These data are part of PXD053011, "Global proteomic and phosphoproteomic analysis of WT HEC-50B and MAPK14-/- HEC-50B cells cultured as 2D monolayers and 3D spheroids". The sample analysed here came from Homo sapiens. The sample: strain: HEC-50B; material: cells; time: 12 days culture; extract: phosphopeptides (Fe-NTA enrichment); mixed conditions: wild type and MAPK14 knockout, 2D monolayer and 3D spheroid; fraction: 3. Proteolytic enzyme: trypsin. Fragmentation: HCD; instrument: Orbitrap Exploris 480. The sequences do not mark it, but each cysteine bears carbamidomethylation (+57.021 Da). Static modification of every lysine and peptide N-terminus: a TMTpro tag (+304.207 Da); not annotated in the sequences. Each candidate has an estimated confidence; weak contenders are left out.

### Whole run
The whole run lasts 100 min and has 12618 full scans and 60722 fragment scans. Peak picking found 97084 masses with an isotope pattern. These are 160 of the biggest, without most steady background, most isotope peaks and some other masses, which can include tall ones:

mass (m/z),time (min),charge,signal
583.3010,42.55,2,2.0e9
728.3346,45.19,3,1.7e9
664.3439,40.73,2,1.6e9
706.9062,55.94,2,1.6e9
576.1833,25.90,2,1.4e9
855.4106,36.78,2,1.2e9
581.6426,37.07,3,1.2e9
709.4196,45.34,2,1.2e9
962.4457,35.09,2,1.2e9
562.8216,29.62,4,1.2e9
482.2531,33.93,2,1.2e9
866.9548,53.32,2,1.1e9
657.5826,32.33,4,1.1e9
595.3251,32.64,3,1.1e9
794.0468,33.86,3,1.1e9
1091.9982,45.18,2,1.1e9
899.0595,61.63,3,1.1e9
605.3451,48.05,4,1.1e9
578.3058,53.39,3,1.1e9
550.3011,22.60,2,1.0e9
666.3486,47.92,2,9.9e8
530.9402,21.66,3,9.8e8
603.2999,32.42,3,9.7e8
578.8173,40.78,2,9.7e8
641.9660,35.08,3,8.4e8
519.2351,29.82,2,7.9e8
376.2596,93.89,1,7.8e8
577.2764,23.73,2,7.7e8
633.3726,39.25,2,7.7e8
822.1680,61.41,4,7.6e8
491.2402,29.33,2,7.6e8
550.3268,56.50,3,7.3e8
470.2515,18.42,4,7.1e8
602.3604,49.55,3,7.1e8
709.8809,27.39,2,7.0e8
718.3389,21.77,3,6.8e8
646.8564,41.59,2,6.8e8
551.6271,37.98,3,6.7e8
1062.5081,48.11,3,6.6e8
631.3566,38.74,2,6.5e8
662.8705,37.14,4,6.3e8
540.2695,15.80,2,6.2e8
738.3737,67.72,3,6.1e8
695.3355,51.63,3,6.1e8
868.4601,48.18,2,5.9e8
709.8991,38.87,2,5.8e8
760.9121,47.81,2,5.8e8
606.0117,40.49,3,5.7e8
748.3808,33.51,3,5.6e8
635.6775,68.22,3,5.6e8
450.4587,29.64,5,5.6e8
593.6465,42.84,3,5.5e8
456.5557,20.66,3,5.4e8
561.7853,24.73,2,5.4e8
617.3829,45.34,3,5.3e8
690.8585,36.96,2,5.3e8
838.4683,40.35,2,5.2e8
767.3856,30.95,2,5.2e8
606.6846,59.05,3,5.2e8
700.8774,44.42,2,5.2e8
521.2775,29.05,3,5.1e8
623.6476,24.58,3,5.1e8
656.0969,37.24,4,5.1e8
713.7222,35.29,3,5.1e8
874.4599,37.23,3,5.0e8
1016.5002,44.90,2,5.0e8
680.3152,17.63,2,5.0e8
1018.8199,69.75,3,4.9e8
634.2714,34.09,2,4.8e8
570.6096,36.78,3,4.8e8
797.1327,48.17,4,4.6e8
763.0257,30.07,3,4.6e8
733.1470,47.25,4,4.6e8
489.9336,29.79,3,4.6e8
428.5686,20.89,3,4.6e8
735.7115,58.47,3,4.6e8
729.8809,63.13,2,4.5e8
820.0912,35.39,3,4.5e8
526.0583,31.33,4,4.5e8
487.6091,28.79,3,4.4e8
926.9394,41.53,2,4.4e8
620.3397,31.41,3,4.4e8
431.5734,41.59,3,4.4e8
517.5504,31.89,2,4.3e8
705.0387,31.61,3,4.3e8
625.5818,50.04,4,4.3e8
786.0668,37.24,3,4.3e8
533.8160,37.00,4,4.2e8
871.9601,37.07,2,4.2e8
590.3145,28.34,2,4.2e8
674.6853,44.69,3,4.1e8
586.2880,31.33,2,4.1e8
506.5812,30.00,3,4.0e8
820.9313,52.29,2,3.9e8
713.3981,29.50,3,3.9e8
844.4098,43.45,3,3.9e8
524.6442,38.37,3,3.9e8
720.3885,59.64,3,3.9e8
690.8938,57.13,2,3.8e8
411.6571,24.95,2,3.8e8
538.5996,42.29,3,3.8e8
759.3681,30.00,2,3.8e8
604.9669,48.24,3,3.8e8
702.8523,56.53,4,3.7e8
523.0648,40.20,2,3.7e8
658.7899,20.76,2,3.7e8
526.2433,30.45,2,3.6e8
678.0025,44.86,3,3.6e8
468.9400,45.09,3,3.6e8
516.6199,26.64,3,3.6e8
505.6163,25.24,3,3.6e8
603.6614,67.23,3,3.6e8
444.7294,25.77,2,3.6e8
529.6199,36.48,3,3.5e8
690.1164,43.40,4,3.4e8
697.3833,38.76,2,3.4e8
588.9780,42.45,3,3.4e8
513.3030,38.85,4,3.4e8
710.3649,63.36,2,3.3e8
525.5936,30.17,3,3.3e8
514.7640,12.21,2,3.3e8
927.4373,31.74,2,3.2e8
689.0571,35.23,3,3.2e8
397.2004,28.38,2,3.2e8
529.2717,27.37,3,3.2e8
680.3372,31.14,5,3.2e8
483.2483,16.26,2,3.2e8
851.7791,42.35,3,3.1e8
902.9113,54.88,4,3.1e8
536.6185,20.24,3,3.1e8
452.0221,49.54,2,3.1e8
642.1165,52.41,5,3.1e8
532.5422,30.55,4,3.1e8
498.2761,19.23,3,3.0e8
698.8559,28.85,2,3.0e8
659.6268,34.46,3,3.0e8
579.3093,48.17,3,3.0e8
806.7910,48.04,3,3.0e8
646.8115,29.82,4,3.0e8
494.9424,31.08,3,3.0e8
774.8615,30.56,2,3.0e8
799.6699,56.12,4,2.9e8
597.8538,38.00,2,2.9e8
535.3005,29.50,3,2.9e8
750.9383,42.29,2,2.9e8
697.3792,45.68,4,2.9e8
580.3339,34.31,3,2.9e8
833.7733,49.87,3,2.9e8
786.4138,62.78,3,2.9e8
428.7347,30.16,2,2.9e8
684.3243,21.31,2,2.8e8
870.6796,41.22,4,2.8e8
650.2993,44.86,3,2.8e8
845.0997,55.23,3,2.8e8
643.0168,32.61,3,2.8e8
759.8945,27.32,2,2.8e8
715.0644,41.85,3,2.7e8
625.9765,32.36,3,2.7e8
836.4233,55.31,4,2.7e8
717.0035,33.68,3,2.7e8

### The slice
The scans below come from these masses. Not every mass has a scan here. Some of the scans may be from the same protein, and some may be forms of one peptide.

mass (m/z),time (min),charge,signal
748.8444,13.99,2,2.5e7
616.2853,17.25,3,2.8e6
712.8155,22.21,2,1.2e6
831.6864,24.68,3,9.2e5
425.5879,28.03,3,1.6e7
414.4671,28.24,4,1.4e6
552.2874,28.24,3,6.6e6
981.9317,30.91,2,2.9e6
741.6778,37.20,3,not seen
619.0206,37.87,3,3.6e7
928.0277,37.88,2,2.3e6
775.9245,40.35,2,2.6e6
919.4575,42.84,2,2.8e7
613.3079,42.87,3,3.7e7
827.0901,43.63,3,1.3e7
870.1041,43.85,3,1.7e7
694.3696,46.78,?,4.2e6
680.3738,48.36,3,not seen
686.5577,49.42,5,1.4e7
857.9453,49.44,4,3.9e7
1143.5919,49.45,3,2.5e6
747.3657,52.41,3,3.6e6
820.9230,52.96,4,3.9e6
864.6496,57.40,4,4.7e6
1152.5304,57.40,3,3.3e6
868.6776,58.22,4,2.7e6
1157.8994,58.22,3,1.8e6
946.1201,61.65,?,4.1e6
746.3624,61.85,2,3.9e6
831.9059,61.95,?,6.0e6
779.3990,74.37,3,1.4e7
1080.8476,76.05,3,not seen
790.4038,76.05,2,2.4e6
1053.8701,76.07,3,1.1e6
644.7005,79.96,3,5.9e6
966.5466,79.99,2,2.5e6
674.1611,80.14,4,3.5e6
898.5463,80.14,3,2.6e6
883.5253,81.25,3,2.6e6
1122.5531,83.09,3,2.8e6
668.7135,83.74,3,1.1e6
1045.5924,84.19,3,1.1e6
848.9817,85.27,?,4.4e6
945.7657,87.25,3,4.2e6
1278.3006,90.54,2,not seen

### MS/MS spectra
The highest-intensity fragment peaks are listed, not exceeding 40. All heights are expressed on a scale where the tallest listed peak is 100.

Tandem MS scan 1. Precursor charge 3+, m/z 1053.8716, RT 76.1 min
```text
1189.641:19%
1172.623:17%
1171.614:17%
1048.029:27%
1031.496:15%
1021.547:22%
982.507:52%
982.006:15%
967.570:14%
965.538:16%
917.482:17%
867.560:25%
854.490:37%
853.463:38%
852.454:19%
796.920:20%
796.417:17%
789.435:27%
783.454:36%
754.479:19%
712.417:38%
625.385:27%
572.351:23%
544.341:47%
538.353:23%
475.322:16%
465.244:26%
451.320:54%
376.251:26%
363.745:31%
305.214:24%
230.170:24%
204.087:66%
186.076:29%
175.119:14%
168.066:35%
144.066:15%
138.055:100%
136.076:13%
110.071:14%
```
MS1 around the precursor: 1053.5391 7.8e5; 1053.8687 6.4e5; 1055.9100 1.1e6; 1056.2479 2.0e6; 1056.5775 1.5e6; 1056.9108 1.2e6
Fragment annotation: 451.320: y1 | 538.353: y2 | 625.385: y3 | 712.417: y4 | 783.454: y5 | 854.490: y6 | 967.570: y7 | 465.244: b1 | 789.435: b4 | 1031.496: y17-17^2 | 965.538: b6-18 | 796.417: b13-98^2 | 917.482: b15-98^2 | 982.006: b16-98^2 | 305.214: cleaved tag | 796.920: b13-98^2+i | 982.507: b16-98^2+i
Best hit: CPARPPPS[+79.9663]GSQGLLEEMLAASSSK picked at isotope +1 - 50%; or CPARPPPSGS[+79.9663]QGLLEEMLAASSSK picked at isotope +1 - 50%
Protein: 182 kDa tankyrase-1-binding protein (TNKS1BP1, Q9C0C2)

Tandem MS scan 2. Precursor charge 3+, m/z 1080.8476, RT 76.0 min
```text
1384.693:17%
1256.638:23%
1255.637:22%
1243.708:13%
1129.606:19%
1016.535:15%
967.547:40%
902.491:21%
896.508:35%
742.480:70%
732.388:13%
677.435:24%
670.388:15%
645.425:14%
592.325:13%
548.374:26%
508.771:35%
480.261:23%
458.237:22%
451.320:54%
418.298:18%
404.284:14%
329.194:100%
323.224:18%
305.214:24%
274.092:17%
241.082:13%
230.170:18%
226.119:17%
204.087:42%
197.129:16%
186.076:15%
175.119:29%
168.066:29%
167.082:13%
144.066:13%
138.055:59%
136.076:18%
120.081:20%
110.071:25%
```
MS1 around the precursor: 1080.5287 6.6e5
Fragment annotation: 175.119: y1 | 329.194: y3 | 458.237: y4 | 670.388: y6 | 1255.637: y12 | 592.325: b3 | 732.388: b5-98 | 902.491: b7-98 | 1016.535: b9-98 | 305.214: cleaved tag | 1256.638: y12+i
Best hit: ESAAS[+79.9663]GLGGLLEEEGAGAGAAQEEVLEPGR picked at isotope +2 - 60%; or ESAAS[+79.9663]GLGGLLEEEGAGAGAAQ[+0.9840]EEVLEPGR picked at isotope +1 - 30%
Protein: 182 kDa tankyrase-1-binding protein (TNKS1BP1, Q9C0C2)

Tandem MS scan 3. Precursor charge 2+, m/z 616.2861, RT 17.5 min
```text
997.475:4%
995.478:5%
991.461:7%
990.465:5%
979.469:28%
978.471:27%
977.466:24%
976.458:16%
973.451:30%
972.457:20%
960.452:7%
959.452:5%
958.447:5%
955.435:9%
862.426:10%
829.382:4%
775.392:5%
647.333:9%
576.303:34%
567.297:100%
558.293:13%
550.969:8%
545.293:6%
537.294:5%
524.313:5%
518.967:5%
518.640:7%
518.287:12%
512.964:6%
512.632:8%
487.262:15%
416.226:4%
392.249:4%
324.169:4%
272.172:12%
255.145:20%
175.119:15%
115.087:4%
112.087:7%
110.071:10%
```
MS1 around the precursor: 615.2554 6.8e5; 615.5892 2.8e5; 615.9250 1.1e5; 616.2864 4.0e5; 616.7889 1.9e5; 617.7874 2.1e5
Fragment annotation: 175.119: y1 | 272.172: y2 | 416.226: y4 | 487.262: y5 | 392.249: b1 | 255.145: y2-17 | 518.287: b3-98 | 647.333: b4-98 | 775.392: b6-98 | 862.426: b7-98 | 567.297: precursor-98^2 | 112.087: immonium R-17
Best hit: SGS[+79.9663]EAGSPR - 95%
Protein: RNA polymerase-associated protein CTR9 homolog (CTR9, Q6PD62)

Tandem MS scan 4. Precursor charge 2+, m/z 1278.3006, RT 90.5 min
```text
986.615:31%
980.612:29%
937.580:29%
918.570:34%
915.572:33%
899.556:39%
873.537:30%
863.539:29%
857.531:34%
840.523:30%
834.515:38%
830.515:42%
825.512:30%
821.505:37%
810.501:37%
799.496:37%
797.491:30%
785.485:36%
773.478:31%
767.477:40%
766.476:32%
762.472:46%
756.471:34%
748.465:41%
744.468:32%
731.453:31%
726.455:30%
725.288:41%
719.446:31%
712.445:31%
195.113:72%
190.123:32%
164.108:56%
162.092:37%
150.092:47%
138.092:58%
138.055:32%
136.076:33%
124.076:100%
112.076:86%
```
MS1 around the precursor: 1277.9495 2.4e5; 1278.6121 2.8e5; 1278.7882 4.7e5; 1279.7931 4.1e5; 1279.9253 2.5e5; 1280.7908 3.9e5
Fragment annotation: -
Best hit: unassigned

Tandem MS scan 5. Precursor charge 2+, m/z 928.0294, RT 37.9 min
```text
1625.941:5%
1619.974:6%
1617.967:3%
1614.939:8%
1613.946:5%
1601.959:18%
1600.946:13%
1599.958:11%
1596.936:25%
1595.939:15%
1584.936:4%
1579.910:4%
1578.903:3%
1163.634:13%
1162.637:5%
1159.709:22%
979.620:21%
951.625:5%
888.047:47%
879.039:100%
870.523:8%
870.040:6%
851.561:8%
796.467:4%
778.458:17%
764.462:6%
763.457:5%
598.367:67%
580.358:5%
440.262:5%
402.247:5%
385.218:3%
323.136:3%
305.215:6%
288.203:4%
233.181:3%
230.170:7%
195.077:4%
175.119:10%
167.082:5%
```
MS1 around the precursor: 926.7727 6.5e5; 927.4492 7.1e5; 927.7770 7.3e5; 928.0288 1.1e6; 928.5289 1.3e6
Fragment annotation: 175.119: y1 | 288.203: y2 | 402.247: y3 | 598.367: y5 | 851.561: b2 | 979.620: b3 | 385.218: y3-17 | 778.458: y7-98 | 1159.709: b5-98 | 580.358: b5-98^2 | 951.625: a3 | 879.039: precursor-98^2 | 305.215: cleaved tag
Best hit: NKQPT[+79.9663]PVNIR - 99%
Protein: Chromatin target of PRMT1 protein (CHTOP, Q9Y3Y2)

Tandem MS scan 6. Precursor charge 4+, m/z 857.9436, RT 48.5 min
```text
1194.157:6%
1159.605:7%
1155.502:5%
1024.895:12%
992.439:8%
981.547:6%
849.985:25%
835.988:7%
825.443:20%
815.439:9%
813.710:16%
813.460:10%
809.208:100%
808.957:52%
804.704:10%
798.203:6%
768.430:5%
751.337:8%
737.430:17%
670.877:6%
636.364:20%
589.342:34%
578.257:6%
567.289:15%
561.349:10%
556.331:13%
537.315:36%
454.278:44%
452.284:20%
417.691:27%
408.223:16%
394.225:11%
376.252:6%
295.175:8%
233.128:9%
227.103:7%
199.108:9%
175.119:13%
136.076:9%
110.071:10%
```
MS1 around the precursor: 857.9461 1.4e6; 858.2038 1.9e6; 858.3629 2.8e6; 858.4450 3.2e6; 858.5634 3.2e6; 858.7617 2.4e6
Fragment annotation: 175.119: y1 | 454.278: y8^2 | 376.252: b1 | 556.331: b9^2 | 737.430: b13^2 | 849.985: b15^2 | 537.315: y10-98^2 | 636.364: y12-98^2 | 981.547: b18-98^2
Best hit: AATAARPPAPPPAPQPPS[+79.9663]PTPS[+79.9663]PPRPTLAR - 85%
Protein: Proline-rich AKT1 substrate 1 (AKT1S1, Q96B36)

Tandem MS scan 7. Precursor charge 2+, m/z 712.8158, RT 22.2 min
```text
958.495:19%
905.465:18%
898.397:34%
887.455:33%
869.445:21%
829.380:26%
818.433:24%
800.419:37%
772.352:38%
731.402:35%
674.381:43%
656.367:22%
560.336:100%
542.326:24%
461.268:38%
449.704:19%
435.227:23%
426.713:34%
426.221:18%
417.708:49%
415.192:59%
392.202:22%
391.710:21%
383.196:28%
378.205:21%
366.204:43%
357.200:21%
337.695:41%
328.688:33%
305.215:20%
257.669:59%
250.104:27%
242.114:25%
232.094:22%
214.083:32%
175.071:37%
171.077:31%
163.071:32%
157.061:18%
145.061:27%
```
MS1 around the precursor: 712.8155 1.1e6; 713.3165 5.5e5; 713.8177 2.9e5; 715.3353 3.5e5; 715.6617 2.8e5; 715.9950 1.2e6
Fragment annotation: 163.071: y2 | 250.104: y3 | 772.352: b4 | 829.380: b5 | 145.061: y2-18 | 232.094: y3-18 | 461.268: b2-98 | 560.336: b3-98 | 674.381: b4-98 | 731.402: b5-98 | 818.433: b6-98 | 898.397: b6-18 | 905.465: b7-98 | 305.215: cleaved tag
Best hit: SS[+79.9663]VNGSSATSSG - 65%; or S[+79.9663]SVNGSSATSSG - 30%
Protein: Polycomb complex protein BMI-1 (BMI1, P35226)

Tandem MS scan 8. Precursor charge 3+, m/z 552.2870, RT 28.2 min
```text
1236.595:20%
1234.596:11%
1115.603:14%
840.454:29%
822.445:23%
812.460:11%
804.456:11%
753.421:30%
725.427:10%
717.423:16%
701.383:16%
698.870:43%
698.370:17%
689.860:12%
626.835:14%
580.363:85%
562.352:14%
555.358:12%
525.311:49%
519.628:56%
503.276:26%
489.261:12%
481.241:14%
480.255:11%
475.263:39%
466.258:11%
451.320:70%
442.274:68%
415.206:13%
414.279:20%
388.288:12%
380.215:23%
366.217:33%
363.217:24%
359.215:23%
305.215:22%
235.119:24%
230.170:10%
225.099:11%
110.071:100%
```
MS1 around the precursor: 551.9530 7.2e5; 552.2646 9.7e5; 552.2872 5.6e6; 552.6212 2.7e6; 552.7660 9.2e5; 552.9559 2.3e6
Fragment annotation: 451.320: y1 | 580.363: y2 | 717.423: y3 | 359.215: y3^2 | 804.456: y4 | 442.274: b1 | 555.358: b2 | 562.352: y2-18 | 1115.603: y7-98 | 753.421: b4-98 | 840.454: b5-98 | 489.261: b6-98^2 | 414.279: a1 | 519.628: precursor-98^3 | 225.099: int SH | 110.071: immonium H | 305.215: cleaved tag
Best hit: HIS[+79.9663]ESHEK - 95%
Protein: Pericentriolar material 1 protein (PCM1, Q15154)

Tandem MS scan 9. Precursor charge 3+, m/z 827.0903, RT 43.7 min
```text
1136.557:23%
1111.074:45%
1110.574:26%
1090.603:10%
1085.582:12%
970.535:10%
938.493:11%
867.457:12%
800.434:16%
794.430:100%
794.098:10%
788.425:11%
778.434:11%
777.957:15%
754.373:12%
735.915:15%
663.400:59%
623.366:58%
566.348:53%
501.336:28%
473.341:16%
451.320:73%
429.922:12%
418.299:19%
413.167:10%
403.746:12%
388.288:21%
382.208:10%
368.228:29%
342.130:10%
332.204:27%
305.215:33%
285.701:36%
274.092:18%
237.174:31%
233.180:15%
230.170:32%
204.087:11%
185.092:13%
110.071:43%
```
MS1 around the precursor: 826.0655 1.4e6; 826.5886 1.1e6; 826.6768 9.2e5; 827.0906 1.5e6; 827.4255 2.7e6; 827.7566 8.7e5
Fragment annotation: 451.320: y1 | 623.366: y8^2 | 754.373: b4 | 867.457: b5 | 938.493: b6 | 1136.557: b8-98 | 794.430: precursor-98^3 | 305.215: cleaved tag
Best hit: TCSTLAES[+79.9663]PRNGLQEK - 75%
Protein: Enhancer of mRNA-decapping protein 4 (EDC4, Q6P2E9), if the peptide is right

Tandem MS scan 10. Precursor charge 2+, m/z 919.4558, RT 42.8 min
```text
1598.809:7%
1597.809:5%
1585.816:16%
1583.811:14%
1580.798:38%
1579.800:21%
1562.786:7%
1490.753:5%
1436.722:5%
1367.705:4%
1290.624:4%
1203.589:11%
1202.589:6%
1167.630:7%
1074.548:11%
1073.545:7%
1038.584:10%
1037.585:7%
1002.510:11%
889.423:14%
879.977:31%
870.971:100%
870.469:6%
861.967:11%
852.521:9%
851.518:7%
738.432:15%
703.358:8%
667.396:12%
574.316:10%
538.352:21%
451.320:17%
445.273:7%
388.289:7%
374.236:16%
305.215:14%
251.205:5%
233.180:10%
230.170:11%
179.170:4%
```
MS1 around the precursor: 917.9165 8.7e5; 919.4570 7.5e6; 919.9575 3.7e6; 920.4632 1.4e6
Fragment annotation: 451.320: y1 | 538.352: y2 | 667.396: y3 | 738.432: y4 | 851.518: y5 | 1037.585: y7 | 445.273: b2-98 | 574.316: b3-98 | 703.358: b4-98 | 889.423: b6-98 | 1002.510: b7-98 | 1073.545: b8-98 | 1202.589: b9-98 | 870.469: precursor-98^2 | 305.215: cleaved tag
Best hit: S[+79.9663]AEEGELAESK - 99%
Protein: 182 kDa tankyrase-1-binding protein (TNKS1BP1, Q9C0C2)

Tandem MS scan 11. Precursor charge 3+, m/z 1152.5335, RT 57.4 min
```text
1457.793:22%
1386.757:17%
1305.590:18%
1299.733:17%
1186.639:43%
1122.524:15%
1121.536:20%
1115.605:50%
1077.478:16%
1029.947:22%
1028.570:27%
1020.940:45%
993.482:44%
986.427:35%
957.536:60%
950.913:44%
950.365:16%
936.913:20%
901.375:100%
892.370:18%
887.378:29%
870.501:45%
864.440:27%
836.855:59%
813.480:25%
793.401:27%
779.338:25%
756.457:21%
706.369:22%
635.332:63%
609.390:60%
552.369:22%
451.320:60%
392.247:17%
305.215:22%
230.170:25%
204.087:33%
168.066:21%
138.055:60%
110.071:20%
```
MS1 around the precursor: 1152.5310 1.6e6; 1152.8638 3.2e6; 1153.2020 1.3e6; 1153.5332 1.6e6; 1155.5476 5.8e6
Fragment annotation: 451.320: y1 | 552.369: y2 | 609.390: y3 | 756.457: y4 | 813.480: y5 | 870.501: y6 | 957.536: y7 | 1028.570: y8 | 1115.605: y9 | 1186.639: y10 | 1299.733: y11 | 1386.757: y12 | 1457.793: y13 | 392.247: b1 | 635.332: b3 | 706.369: b4 | 793.401: b5 | 864.440: b6 | 993.482: b7 | 1121.536: b8 | 950.365: b14^2 | 1305.590: b10-98 | 779.338: b12-98^2 | 836.855: b13-98^2 | 901.375: b14-98^2 | 950.913: b15-98^2 | 986.427: b16-98^2 | 1029.947: b17-98^2 | 110.071: immonium H | 305.215: cleaved tag
Best hit: SQDASAEQS[+79.9663]DHDDEVASLASASGGFGTK - 99%
Protein: Enhancer of mRNA-decapping protein 4 (EDC4, Q6P2E9)

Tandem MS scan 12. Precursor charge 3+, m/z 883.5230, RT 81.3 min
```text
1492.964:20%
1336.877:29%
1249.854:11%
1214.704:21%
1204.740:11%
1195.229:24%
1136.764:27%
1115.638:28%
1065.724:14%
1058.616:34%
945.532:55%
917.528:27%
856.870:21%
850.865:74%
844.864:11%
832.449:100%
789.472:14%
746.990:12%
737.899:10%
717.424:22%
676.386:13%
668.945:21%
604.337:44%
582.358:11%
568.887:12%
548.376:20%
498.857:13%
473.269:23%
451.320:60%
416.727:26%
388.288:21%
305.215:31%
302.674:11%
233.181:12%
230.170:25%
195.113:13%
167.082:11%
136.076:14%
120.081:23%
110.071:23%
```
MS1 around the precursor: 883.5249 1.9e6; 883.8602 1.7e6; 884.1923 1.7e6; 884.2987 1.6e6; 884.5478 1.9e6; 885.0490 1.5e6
Fragment annotation: 451.320: y1 | 498.857: y3^2 | 582.358: y4^2 | 604.337: b4 | 717.424: b5 | 832.449: b6 | 945.532: b7 | 1058.616: b8 | 1115.638: b9 | 1214.704: b10 | 1065.724: y4-98 | 1136.764: y5-98 | 568.887: y5-98^2 | 1249.854: y6-98 | 1336.877: y7-98 | 668.945: y7-98^2 | 1492.964: y9-98 | 746.990: y9-98^2 | 850.865: precursor-98^3 | 305.215: cleaved tag
Best hit: GGGQLDLLGVSLAS[+79.9663]LKK - 99%
Protein: Chromosome transmission fidelity protein 18 homolog (CHTF18, Q8WVB6)

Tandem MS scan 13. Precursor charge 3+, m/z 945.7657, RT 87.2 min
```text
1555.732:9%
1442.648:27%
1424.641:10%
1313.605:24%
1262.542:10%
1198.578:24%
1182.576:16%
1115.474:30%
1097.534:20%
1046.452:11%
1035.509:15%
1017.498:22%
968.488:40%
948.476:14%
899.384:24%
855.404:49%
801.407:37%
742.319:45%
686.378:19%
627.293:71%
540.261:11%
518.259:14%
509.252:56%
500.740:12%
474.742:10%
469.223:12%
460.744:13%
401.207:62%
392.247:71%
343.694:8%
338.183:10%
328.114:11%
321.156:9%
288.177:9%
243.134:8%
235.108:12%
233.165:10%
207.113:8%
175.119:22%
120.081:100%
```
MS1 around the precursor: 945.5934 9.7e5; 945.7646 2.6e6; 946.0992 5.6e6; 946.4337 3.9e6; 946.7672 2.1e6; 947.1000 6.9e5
Fragment annotation: 175.119: y1 | 338.183: y2 | 469.223: y3 | 540.261: y4 | 627.293: y5 | 742.319: y6 | 855.404: y7 | 968.488: y8 | 1097.534: y9 | 1198.578: y10 | 1313.605: y11 | 1442.648: y12 | 1555.732: y13 | 392.247: b1 | 899.384: b5 | 1046.452: b6 | 321.156: y2-17 | 1424.641: y12-18 | 686.378: b4-98 | 801.407: b5-98 | 948.476: b6-98 | 1035.509: b7-98 | 1115.474: b7-18 | 1182.576: b8-98 | 1262.542: b8-18 | 207.113: int FS-28 | 235.108: int FS | 243.134: int IE | 120.081: immonium F
Best hit: SPS[+79.9663]QDFSFIEDTEILDSAMYR - 90%; or S[+79.9663]PSQDFSFIEDTEILDSAMYR - 5%
Protein: 182 kDa tankyrase-1-binding protein (TNKS1BP1, Q9C0C2)

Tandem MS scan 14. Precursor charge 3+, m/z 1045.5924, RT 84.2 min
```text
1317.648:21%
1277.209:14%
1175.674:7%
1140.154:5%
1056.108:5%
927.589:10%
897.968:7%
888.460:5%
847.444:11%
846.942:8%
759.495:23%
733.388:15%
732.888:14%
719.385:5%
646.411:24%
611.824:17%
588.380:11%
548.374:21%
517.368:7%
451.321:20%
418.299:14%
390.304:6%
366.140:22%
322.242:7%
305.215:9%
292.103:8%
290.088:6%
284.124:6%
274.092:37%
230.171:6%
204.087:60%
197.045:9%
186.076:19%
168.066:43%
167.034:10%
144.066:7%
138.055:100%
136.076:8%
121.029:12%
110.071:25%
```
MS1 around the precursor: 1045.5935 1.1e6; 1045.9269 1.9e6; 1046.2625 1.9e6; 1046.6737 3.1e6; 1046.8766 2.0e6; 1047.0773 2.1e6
Fragment annotation: 451.321: y1 | 548.374: y2 | 418.299: b1 | 517.368: b2 | 646.411: b3 | 759.495: b4 | 927.589: b6 | 390.304: a1 | 305.215: cleaved tag
Best hit: IVELPAPADFLS[+79.9663]LSSETKPK - 25%; or IVELPAPADFLSLSS[+79.9663]ETKPK - 25%; or IVELPAPADFLSLS[+79.9663]SETKPK - 25%; or IVELPAPADFLSLSSET[+79.9663]KPK - 15%
Protein: Enhancer of mRNA-decapping protein 4 (EDC4, Q6P2E9)

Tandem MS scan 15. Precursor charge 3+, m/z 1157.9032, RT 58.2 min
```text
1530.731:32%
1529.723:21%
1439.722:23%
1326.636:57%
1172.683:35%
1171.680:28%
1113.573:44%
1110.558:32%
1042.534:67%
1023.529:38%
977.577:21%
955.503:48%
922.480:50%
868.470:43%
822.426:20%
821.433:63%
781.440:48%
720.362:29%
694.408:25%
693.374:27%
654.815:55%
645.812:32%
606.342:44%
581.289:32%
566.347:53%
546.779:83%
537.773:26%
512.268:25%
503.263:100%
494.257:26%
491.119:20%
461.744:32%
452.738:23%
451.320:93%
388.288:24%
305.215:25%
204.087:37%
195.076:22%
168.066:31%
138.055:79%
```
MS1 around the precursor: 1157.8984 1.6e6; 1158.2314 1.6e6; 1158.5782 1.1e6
Fragment annotation: 451.320: y1 | 566.347: y2 | 694.408: y3 | 781.440: y4 | 868.470: y5 | 955.503: y6 | 1042.534: y7 | 1113.573: y8 | 1529.723: y12 | 606.342: b3 | 693.374: b4 | 821.433: b5 | 922.480: b6 | 1023.529: b7 | 1110.558: b8 | 1326.636: b10 | 1439.722: b11 | 305.215: cleaved tag | 1530.731: y12+i
Best hit: ETASQTTSSEISSVMVGETEASSSSQDK - 99%
Protein: Serine/threonine-protein phosphatase 4 regulatory subunit 2 (PPP4R2, Q9NY27)

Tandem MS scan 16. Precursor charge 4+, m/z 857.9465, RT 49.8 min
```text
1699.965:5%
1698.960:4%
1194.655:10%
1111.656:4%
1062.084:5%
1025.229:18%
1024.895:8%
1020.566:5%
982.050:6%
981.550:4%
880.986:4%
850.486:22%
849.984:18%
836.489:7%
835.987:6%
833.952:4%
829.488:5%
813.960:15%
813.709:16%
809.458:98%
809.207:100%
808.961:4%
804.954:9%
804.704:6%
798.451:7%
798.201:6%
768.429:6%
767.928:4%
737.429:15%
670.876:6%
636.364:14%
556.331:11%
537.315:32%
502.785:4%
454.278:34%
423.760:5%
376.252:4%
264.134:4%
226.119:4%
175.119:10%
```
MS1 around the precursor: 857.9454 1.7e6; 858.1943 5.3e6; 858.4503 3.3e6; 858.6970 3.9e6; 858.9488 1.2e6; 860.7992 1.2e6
Same precursor as scan 6. Shared peaks include that scan's b1, b9^2, b13^2, b15^2, y1 and y8^2.
Fragment annotation: 175.119: y1 | 454.278: y8^2 | 376.252: b1 | 423.760: b6^2 | 1111.656: b9 | 556.331: b9^2 | 737.429: b13^2 | 1698.960: b15 | 849.984: b15^2 | 537.315: y10-98^2 | 636.364: y12-98^2 | 829.488: b6-17 | 981.550: b18-98^2 | 850.486: b15^2+i | 982.050: b18-98^2+i | 1699.965: b15+i
Best hit: AATAARPPAPPPAPQPPS[+79.9663]PTPS[+79.9663]PPRPTLAR - 85%
Protein: Proline-rich AKT1 substrate 1 (AKT1S1, Q96B36)

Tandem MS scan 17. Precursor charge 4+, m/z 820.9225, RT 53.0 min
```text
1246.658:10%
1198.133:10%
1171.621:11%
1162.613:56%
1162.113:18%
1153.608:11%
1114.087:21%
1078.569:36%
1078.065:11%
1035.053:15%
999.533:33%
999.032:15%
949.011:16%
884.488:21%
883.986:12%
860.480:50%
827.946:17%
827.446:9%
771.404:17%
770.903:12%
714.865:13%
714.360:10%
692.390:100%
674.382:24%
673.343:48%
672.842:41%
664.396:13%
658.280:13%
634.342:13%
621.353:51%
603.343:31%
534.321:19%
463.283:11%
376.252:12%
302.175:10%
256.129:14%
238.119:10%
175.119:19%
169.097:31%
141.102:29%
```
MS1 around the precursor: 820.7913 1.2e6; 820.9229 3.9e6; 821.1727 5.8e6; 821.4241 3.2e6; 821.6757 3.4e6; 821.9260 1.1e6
Fragment annotation: 175.119: y1 | 634.342: y5 | 672.842: y11^2 | 376.252: b1 | 463.283: b2 | 534.321: b3 | 621.353: b4 | 692.390: b5 | 860.480: b7 | 714.360: y12-98^2 | 770.903: y13-98^2 | 827.446: y14-98^2 | 883.986: y15-98^2 | 999.032: y17-98^2 | 1078.065: y19-98^2 | 1162.113: y21-98^2 | 603.343: b4-18 | 674.382: b5-18 | 664.396: a5 | 141.102: int AP-28 | 169.097: int AP | 238.119: int SAP-18 | 256.129: int SAP | 673.343: y11^2+i | 714.865: y12-98^2+i | 771.404: y13-98^2+i | 827.946: y14-98^2+i | 884.488: y15-98^2+i | 999.533: y17-98^2+i
Best hit: ASASAPAPASATEILLT[+79.9663]PAREEQPPQHR - 99%
Protein: Integral membrane protein 2C (ITM2C, Q9NQX7)

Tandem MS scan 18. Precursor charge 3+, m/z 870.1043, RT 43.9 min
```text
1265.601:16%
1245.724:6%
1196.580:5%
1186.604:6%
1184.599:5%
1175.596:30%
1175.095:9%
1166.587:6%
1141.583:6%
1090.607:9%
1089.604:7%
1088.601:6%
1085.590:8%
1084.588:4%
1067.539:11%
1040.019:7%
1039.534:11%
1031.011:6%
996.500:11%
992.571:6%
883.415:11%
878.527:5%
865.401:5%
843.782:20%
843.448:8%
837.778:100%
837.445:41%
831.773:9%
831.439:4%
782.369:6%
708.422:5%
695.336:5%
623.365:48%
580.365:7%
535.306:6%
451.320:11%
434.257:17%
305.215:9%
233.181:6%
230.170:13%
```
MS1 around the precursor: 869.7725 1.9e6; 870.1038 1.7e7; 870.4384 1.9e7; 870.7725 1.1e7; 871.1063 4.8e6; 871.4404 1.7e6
Fragment annotation: 451.320: y1 | 580.365: y2 | 708.422: y3 | 878.527: y5 | 992.571: y6 | 1245.724: y8 | 623.365: y8^2 | 434.257: b1 | 535.306: b2 | 695.336: b3 | 782.369: b4 | 883.415: b5 | 996.500: b6 | 1067.539: b7 | 1196.580: b8 | 865.401: b5-18 | 1265.601: b9-98 | 837.445: precursor-98^3 | 305.215: cleaved tag | 837.778: precursor-98^3+i
Best hit: ETCSTLAES[+79.9663]PRNGLQEK - 99%
Protein: Enhancer of mRNA-decapping protein 4 (EDC4, Q6P2E9)

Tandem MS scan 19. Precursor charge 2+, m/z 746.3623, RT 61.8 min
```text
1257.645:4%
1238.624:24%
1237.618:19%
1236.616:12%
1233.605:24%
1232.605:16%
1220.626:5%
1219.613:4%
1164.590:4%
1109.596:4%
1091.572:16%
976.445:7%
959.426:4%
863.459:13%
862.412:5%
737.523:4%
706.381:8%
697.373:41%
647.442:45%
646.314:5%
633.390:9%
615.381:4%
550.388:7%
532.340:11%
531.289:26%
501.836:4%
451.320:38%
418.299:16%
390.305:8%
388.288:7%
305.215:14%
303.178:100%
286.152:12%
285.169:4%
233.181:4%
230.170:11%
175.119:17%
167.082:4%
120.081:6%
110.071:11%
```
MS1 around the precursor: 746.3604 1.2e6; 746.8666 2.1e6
Fragment annotation: 175.119: y1 | 303.178: y2 | 531.289: y4 | 646.314: y5 | 418.299: b1 | 532.340: b2 | 285.169: y2-18 | 286.152: y2-17 | 862.412: y7-98 | 976.445: y8-98 | 863.459: b5-98 | 1091.572: b7-98 | 390.305: a1 | 697.373: precursor-98^2 | 120.081: immonium F | 305.215: cleaved tag
Best hit: INFS[+79.9663]DLDQR - 99%
Protein: Pericentriolar material 1 protein (PCM1, Q15154)

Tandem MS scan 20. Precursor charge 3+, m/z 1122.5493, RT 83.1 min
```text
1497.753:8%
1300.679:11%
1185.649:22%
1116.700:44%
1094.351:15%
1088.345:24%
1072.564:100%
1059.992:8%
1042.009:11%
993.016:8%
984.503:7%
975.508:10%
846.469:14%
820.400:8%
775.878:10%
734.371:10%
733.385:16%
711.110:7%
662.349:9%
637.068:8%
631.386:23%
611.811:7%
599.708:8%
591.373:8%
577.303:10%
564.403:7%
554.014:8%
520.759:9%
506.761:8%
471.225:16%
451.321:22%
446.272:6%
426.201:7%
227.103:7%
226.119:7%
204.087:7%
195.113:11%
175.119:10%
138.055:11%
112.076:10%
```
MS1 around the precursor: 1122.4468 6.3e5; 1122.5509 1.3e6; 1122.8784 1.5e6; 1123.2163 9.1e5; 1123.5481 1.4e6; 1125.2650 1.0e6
Fragment annotation: 175.119: y1 | 446.272: y4 | 662.349: y6 | 733.385: y7 | 846.469: y8 | 975.508: y9 | 1072.564: y10 | 1185.649: y11 | 1300.679: y12 | 471.225: b5^2 | 520.759: b6^2 | 577.303: b7^2 | 1497.753: y14-18 | 631.386: b3-98 | 611.811: b8-98^2 | 820.400: b13-98^2 | 1042.009: b17-98^2 | 227.103: int PE
Best hit: TRS[+79.9663]PDVIS[+79.9663]SASTALSQDIPEIASEALSR - 70%; or TRS[+79.9663]PDVISSAS[+79.9663]TALSQDIPEIASEALSR - 10%; or TRS[+79.9663]PDVISS[+79.9663]ASTALSQDIPEIASEALSR - 5%; or T[+79.9663]RSPDVIS[+79.9663]SASTALSQDIPEIASEALSR - 5%
Protein: Enhancer of mRNA-decapping protein 4 (EDC4, Q6P2E9)

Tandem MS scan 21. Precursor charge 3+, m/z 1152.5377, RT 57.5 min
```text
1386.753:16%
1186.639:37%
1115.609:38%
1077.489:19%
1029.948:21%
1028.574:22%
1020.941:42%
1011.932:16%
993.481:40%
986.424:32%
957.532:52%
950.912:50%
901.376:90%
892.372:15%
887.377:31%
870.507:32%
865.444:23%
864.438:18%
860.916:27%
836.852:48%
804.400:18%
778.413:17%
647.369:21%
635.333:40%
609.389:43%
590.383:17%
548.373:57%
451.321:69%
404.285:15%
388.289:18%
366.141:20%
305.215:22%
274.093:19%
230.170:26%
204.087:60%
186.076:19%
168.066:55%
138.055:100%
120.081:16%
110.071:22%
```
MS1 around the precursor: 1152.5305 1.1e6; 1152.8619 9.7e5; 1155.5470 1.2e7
Same precursor as scan 11 and at about the same time. The peaks in common include that scan's y1, y3, y6, y7, y8, y9, y10 and y12.
Fragment annotation: 451.321: y1 | 609.389: y3 | 870.507: y6 | 957.532: y7 | 1028.574: y8 | 1115.609: y9 | 1186.639: y10 | 1386.753: y12 | 635.333: b3 | 864.438: b6 | 993.481: b7 | 836.852: b13-98^2 | 901.376: b14-98^2 | 950.912: b15-98^2 | 986.424: b16-98^2 | 1029.948: b17-98^2 | 110.071: immonium H | 120.081: immonium F | 305.215: cleaved tag
Best hit: SQDASAEQS[+79.9663]DHDDEVASLASASGGFGTK - 90%
Protein: Enhancer of mRNA-decapping protein 4 (EDC4, Q6P2E9)

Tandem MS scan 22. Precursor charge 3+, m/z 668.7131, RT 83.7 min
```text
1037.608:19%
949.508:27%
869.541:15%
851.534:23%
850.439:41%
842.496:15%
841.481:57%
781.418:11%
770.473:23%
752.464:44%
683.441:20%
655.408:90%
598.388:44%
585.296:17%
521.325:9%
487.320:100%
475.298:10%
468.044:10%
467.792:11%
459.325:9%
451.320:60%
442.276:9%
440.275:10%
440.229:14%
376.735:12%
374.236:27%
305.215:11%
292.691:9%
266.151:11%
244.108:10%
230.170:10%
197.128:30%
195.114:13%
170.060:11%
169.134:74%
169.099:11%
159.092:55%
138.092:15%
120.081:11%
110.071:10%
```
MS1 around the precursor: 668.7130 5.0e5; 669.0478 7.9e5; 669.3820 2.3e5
Fragment annotation: 451.320: y1 | 598.388: y2 | 655.408: y3 | 841.481: y4 | 1037.608: y6 | 585.296: b2 | 781.418: b4 | 487.320: b2-98 | 683.441: b4-98 | 770.473: b5-98 | 850.439: b5-18 | 869.541: b6-98 | 949.508: b6-18 | 169.134: int PV-28 | 197.128: int PV | 244.108: int WG | 440.229: int PVWG | 120.081: immonium F | 159.092: immonium W | 305.215: cleaved tag
Best hit: S[+79.9663]LPVSVPVWGFK - 99%
Protein: Proline-rich AKT1 substrate 1 (AKT1S1, Q96B36)

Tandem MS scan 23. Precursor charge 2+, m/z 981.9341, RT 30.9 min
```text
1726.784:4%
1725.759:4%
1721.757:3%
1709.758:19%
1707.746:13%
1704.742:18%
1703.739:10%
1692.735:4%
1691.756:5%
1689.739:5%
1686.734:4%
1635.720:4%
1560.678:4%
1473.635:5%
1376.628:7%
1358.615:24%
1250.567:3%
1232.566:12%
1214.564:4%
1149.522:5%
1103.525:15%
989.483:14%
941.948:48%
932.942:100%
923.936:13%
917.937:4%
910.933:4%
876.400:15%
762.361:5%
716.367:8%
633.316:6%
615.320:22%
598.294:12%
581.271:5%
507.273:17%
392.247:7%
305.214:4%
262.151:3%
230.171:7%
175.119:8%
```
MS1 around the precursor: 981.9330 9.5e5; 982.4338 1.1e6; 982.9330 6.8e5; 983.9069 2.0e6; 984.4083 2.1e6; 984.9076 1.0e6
Fragment annotation: 175.119: y1 | 262.151: y2 | 615.320: y5 | 716.367: y6 | 876.400: y7 | 989.483: y8 | 1103.525: y9 | 1232.566: y10 | 392.247: b1 | 507.273: b2 | 598.294: y5-17 | 1214.564: y10-18 | 1358.615: y12-98 | 1473.635: y13-98 | 633.316: b4-98 | 762.361: b5-98 | 1149.522: b8-98 | 1250.567: b9-98 | 932.942: precursor-98^2 | 305.214: cleaved tag
Best hit: SDGS[+79.9663]ENLCTPQQSR - 99%
Protein: Pericentriolar material 1 protein (PCM1, Q15154)

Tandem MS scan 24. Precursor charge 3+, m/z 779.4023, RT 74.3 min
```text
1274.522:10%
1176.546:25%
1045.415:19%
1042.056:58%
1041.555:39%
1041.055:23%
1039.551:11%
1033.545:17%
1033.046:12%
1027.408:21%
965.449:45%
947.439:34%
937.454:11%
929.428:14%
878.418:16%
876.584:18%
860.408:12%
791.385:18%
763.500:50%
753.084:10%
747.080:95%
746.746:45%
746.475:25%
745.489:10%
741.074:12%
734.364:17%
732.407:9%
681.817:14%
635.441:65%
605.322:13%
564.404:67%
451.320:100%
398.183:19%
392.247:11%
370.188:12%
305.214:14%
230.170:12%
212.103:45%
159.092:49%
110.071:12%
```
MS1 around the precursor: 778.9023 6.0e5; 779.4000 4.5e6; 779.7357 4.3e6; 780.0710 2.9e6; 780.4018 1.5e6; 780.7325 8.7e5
Fragment annotation: 451.320: y1 | 564.404: y2 | 635.441: y3 | 763.500: y4 | 876.584: y5 | 392.247: b1 | 1274.522: b10 | 745.489: y4-18 | 746.475: y4-17 | 605.322: b4-98 | 734.364: b5-98 | 791.385: b6-98 | 878.418: b7-98 | 965.449: b8-98 | 1045.415: b8-18 | 1176.546: b10-98 | 212.103: int PN | 398.183: int PNW | 159.092: immonium W | 305.214: cleaved tag
Best hit: SSGS[+79.9663]EGSSPNWLQALK - 50%; or SS[+79.9663]GSEGSSPNWLQALK - 35%
Protein: 182 kDa tankyrase-1-binding protein (TNKS1BP1, Q9C0C2)

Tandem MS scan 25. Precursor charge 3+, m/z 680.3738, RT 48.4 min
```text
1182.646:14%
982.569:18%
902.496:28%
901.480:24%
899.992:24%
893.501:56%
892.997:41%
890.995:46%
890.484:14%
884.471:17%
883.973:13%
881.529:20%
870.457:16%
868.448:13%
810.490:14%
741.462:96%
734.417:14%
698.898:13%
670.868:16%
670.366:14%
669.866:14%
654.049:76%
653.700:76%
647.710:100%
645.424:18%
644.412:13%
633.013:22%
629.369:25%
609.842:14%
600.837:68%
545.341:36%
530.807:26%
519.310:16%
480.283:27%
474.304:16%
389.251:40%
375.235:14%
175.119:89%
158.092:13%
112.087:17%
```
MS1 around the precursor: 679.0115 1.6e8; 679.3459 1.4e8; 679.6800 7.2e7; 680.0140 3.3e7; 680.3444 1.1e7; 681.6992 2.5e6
Fragment annotation: 175.119: y1 | 375.235: y3 | 474.304: y4 | 545.341: y5 | 644.412: y6 | 741.462: y7 | 480.283: b6^2 | 530.807: b7^2 | 158.092: y1-17 | 810.490: y8-98 | 881.529: y9-98 | 982.569: y10-98 | 1182.646: y12-98 | 629.369: b3-17 | 600.837: b9-98^2 | 698.898: b11-98^2 | 734.417: b12-98^2 | 647.710: precursor-98^3 | 112.087: immonium R-17
Best hit: RQGLAETAS[+79.9663]PVAVSLR - 99%
Protein: Pericentriolar material 1 protein (PCM1, Q15154)

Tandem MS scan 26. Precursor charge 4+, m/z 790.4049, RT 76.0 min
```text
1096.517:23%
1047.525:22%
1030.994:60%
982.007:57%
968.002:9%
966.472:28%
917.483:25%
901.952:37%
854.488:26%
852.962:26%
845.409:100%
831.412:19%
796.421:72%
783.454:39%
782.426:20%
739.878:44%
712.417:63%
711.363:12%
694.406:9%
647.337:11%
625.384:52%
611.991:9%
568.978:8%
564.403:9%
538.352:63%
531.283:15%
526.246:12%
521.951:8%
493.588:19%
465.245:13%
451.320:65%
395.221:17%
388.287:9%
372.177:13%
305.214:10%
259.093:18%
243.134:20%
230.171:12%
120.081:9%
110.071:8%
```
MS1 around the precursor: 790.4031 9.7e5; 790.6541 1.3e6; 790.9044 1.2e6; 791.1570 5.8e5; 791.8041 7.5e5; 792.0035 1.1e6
Fragment annotation: 451.320: y1 | 538.352: y2 | 625.384: y3 | 712.417: y4 | 783.454: y5 | 854.488: y6 | 465.245: b1 | 395.221: b4^2 | 845.409: b13^2 | 901.952: b14^2 | 966.472: b15^2 | 1030.994: b16^2 | 1096.517: b17^2 | 694.406: y4-18 | 647.337: b10-98^2 | 711.363: b11-98^2 | 739.878: b12-98^2 | 796.421: b13-98^2 | 852.962: b14-98^2 | 917.483: b15-98^2 | 982.007: b16-98^2 | 1047.525: b17-98^2 | 243.134: int LE | 259.093: int EE | 372.177: int LEE | 305.214: cleaved tag
Best hit: CPARPPPSGS[+79.9663]QGLLEEMLAASSSK - 50%; or CPARPPPS[+79.9663]GSQGLLEEMLAASSSK - 50%
Protein: 182 kDa tankyrase-1-binding protein (TNKS1BP1, Q9C0C2)

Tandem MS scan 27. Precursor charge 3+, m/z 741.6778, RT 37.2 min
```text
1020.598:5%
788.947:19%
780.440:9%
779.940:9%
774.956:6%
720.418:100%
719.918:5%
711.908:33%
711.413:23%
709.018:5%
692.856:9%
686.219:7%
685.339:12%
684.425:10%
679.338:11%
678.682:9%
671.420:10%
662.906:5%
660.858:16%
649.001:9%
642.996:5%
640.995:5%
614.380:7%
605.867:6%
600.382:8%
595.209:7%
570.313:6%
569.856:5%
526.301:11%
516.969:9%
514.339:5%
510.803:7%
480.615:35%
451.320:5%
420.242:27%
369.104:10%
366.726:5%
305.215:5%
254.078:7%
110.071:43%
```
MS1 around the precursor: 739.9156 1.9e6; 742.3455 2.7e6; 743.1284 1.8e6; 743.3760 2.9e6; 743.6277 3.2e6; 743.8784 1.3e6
Fragment annotation: 420.242: b1 | 366.726: b3^2 | 614.380: b8^2 | 662.906: b9^2 | 720.418: b10^2 | 788.947: b11^2 | 686.219: y6-98 | 569.856: b7-18^2 | 605.867: b8-17^2 | 711.413: b10-18^2 | 711.908: b10-17^2 | 779.940: b11-18^2 | 780.440: b11-17^2 | 709.018: precursor-98^3 | 110.071: immonium H | 305.215: cleaved tag
Best hit: DRRPLLTAPDHCS[+79.9663]DDA - 90%
Protein: RNA exonuclease 4 (REXO4, Q9GZR2)

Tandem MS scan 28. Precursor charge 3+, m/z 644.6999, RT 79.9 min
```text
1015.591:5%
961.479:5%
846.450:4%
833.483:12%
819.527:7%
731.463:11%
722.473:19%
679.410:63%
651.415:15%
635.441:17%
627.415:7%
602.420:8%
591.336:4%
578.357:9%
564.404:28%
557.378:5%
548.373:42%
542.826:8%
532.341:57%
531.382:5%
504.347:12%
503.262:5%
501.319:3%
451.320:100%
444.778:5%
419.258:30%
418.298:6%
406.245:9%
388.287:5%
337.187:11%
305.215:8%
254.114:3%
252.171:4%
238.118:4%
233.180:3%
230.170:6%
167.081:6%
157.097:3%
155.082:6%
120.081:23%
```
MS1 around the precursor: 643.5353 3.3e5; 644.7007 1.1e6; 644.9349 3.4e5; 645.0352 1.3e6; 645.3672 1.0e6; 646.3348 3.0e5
Fragment annotation: 451.320: y1 | 564.404: y2 | 635.441: y3 | 722.473: y4 | 819.527: y5 | 419.258: b1 | 532.341: b2 | 679.410: b3 | 833.483: b5 | 444.778: y6-98^2 | 501.319: y7-98^2 | 578.357: y9-98^2 | 1015.591: b7-98 | 504.347: a2 | 651.415: a3 | 155.082: int PG | 120.081: immonium F | 305.215: cleaved tag
Best hit: NLFPGLS[+79.9663]PSALK - 99%
Protein: 182 kDa tankyrase-1-binding protein (TNKS1BP1, Q9C0C2)

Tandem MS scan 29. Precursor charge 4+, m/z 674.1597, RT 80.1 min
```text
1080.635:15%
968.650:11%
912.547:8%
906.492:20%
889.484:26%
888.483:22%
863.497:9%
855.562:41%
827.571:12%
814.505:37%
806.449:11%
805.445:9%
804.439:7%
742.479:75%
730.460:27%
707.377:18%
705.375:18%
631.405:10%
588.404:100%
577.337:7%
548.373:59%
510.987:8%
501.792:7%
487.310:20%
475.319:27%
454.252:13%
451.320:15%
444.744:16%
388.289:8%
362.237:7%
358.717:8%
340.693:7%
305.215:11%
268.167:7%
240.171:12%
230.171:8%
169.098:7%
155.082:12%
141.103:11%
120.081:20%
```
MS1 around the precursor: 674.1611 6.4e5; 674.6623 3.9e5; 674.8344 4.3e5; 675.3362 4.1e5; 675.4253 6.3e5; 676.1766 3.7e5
Fragment annotation: 451.320: y1 | 548.373: y2 | 863.497: y10^2 | 362.237: b1 | 475.319: b2 | 588.404: b3 | 742.479: b5 | 855.562: b6 | 968.650: b7 | 631.405: y3-98 | 730.460: y8-98^2 | 806.449: y9-17^2 | 814.505: y10-98^2 | 827.571: a6 | 141.103: int PA-28 | 155.082: int PG | 169.098: int PA | 268.167: int LPG | 305.215: cleaved tag
Best hit: GLLPGLLPAPADKLT[+79.9663]PK - 99%
Protein: Enhancer of mRNA-decapping protein 4 (EDC4, Q6P2E9)

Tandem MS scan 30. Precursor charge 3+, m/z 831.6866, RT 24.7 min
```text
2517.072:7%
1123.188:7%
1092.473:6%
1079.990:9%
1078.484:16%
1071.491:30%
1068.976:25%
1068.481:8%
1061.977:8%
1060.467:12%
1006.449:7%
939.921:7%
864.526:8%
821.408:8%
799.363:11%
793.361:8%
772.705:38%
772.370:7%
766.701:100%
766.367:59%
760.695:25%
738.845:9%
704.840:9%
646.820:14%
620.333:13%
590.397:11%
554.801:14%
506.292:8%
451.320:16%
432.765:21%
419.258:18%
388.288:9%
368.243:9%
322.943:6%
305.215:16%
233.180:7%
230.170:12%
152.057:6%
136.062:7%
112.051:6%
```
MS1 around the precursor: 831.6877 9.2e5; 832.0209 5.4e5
Fragment annotation: 451.320: y1 | 368.243: y3^2 | 864.526: y4 | 432.765: y4^2 | 554.801: y6^2 | 419.258: b1 | 506.292: b2 | 620.333: b3 | 821.408: b5 | 590.397: y2-17 | 646.820: y8-98^2 | 305.215: cleaved tag
Best hit: NSNSNS[+79.9663]DS[+79.9663]DEDEQRK - 90%; or NSNS[+79.9663]NSDS[+79.9663]DEDEQRK - 10%
Protein: RNA polymerase-associated protein CTR9 homolog (CTR9, Q6PD62)

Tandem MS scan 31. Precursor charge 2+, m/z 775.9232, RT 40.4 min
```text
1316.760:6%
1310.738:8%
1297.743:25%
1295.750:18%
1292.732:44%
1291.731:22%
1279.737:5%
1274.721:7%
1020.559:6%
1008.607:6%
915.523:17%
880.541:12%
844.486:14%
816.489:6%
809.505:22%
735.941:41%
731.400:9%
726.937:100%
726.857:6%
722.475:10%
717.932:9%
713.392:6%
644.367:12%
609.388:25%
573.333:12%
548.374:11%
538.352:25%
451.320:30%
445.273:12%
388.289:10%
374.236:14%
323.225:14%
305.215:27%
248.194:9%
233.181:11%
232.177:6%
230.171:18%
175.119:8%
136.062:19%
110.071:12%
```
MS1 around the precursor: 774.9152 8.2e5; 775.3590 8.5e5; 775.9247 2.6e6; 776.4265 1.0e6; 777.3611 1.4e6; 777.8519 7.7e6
Fragment annotation: 451.320: y1 | 538.352: y2 | 609.388: y3 | 722.475: y4 | 809.505: y5 | 880.541: y6 | 1008.607: y7 | 445.273: b2-98 | 573.333: b3-98 | 644.367: b4-98 | 731.400: b5-98 | 844.486: b6-98 | 915.523: b7-98 | 726.937: precursor-98^2 | 305.215: cleaved tag
Best hit: S[+79.9663]AQASLASK - 99%
Protein: Pericentriolar material 1 protein (PCM1, Q15154)

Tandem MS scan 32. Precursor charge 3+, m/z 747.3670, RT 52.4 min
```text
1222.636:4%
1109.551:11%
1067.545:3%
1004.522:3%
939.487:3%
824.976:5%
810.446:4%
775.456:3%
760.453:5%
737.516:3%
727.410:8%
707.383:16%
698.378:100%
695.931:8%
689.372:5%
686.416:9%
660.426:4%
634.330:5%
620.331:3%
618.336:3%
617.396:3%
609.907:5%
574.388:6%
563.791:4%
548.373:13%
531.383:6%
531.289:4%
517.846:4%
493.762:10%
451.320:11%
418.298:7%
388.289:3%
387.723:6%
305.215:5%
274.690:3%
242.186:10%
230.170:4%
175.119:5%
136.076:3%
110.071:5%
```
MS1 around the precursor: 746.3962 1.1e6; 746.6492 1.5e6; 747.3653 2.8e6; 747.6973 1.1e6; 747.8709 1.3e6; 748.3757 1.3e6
Fragment annotation: 175.119: y1 | 531.289: y4 | 727.410: y6 | 418.298: b1 | 531.383: b2 | 660.426: b3 | 775.456: b4 | 1004.522: b7 | 810.446: y7-98 | 939.487: y8-98 | 1067.545: y10-98 | 305.215: cleaved tag
Best hit: IIEDGDGAGAET[+79.9663]PVIENR - 99%
Protein: a variant or close relative of Pericentriolar material 1 protein (PCM1, Q15154)

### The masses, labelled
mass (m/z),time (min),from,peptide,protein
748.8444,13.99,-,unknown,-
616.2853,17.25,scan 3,SGS[+79.9663]EAGSPR,CTR9
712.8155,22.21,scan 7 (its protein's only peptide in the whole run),SS[+79.9663]VNGSSATSSG (site uncertain),BMI1 (rests on one peptide)
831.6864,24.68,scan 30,NSNSNS[+79.9663]DS[+79.9663]DEDEQRK (site uncertain),CTR9
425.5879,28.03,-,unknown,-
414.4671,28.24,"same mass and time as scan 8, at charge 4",HIS[+79.9663]ESHEK,PCM1
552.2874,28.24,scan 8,HIS[+79.9663]ESHEK,PCM1
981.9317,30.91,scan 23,SDGS[+79.9663]ENLCTPQQSR,PCM1
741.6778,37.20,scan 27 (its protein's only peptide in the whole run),DRRPLLTAPDHCS[+79.9663]DDA,REXO4 (rests on one peptide)
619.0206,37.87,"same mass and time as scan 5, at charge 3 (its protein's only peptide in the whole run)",NKQPT[+79.9663]PVNIR,CHTOP (rests on one peptide)
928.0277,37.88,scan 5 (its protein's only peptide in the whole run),NKQPT[+79.9663]PVNIR,CHTOP (rests on one peptide)
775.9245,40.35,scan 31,S[+79.9663]AQASLASK,PCM1
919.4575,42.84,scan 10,S[+79.9663]AEEGELAESK,TNKS1BP1
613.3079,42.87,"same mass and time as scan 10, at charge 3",S[+79.9663]AEEGELAESK,TNKS1BP1
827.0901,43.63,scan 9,TCSTLAES[+79.9663]PRNGLQEK (uncertain),"EDC4, if the peptide is right"
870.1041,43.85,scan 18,ETCSTLAES[+79.9663]PRNGLQEK,EDC4
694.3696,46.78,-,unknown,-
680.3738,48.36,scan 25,RQGLAETAS[+79.9663]PVAVSLR,PCM1
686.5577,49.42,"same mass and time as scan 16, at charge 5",AATAARPPAPPPAPQPPS[+79.9663]PTPS[+79.9663]PPRPTLAR,AKT1S1
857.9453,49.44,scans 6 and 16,AATAARPPAPPPAPQPPS[+79.9663]PTPS[+79.9663]PPRPTLAR,AKT1S1
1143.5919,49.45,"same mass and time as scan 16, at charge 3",AATAARPPAPPPAPQPPS[+79.9663]PTPS[+79.9663]PPRPTLAR,AKT1S1
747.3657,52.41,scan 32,IIEDGDGAGAET[+79.9663]PVIENR,a variant or close relative of PCM1
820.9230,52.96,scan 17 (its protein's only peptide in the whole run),ASASAPAPASATEILLT[+79.9663]PAREEQPPQHR,ITM2C (rests on one peptide)
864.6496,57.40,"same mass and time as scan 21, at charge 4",SQDASAEQS[+79.9663]DHDDEVASLASASGGFGTK,EDC4
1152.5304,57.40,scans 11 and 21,SQDASAEQS[+79.9663]DHDDEVASLASASGGFGTK,EDC4
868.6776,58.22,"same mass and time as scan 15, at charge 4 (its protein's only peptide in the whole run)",ETASQTTSSEISSVMVGETEASSSSQDK,PPP4R2 (rests on one peptide)
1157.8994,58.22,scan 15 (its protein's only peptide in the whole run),ETASQTTSSEISSVMVGETEASSSSQDK,PPP4R2 (rests on one peptide)
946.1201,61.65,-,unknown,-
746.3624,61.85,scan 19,INFS[+79.9663]DLDQR,PCM1
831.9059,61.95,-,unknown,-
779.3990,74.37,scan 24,SSGS[+79.9663]EGSSPNWLQALK (site uncertain),TNKS1BP1
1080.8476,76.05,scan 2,ESAAS[+79.9663]GLGGLLEEEGAGAGAAQEEVLEPGR picked at isotope +2 (uncertain),TNKS1BP1
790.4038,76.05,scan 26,CPARPPPSGS[+79.9663]QGLLEEMLAASSSK (site uncertain),TNKS1BP1
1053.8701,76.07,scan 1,CPARPPPS[+79.9663]GSQGLLEEMLAASSSK picked at isotope +1 (site uncertain),TNKS1BP1
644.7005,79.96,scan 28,NLFPGLS[+79.9663]PSALK,TNKS1BP1
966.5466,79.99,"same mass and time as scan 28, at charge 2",NLFPGLS[+79.9663]PSALK,TNKS1BP1
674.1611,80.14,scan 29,GLLPGLLPAPADKLT[+79.9663]PK,EDC4
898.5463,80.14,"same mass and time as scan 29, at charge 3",GLLPGLLPAPADKLT[+79.9663]PK,EDC4
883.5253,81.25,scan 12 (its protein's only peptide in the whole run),GGGQLDLLGVSLAS[+79.9663]LKK,CHTF18 (rests on one peptide)
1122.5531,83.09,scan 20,TRS[+79.9663]PDVIS[+79.9663]SASTALSQDIPEIASEALSR (site uncertain),EDC4
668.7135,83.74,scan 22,S[+79.9663]LPVSVPVWGFK,AKT1S1
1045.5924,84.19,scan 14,IVELPAPADFLS[+79.9663]LSSETKPK (site uncertain),EDC4
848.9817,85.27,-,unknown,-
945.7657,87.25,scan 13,SPS[+79.9663]QDFSFIEDTEILDSAMYR (site uncertain),TNKS1BP1
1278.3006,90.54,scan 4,unknown,-

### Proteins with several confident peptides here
- Scans 1, 2, 10, 13, 24, 26 and 28: 6 peptides of 182 kDa tankyrase-1-binding protein (TNKS1BP1, Q9C0C2). These scans cover residues 1443-1466, 1472-1501, 1552-1572, 1646-1657, 1666-1676 and 1708-1723 of its 1729 residues.
- Scans 3 and 30: 2 peptides of RNA polymerase-associated protein CTR9 homolog (CTR9, Q6PD62). These scans cover residues 1036-1050 and 1066-1074 of its 1173 residues.
- Scans 6, 16 and 22: 2 peptides of Proline-rich AKT1 substrate 1 (AKT1S1, Q96B36). These scans cover residues 71-100 and 183-194 of its 256 residues.
- Scans 8, 19, 23, 25, 31 and 32: 6 peptides of Pericentriolar material 1 protein (PCM1, Q15154) or of its close relatives.
- Scans 11, 14, 18, 20, 21 and 29: 5 peptides of Enhancer of mRNA-decapping protein 4 (EDC4, Q6P2E9). These scans cover residues 572-591, 679-695, 727-754, 836-852 and 871-898 of its 1401 residues. Scan 9 may belong here too.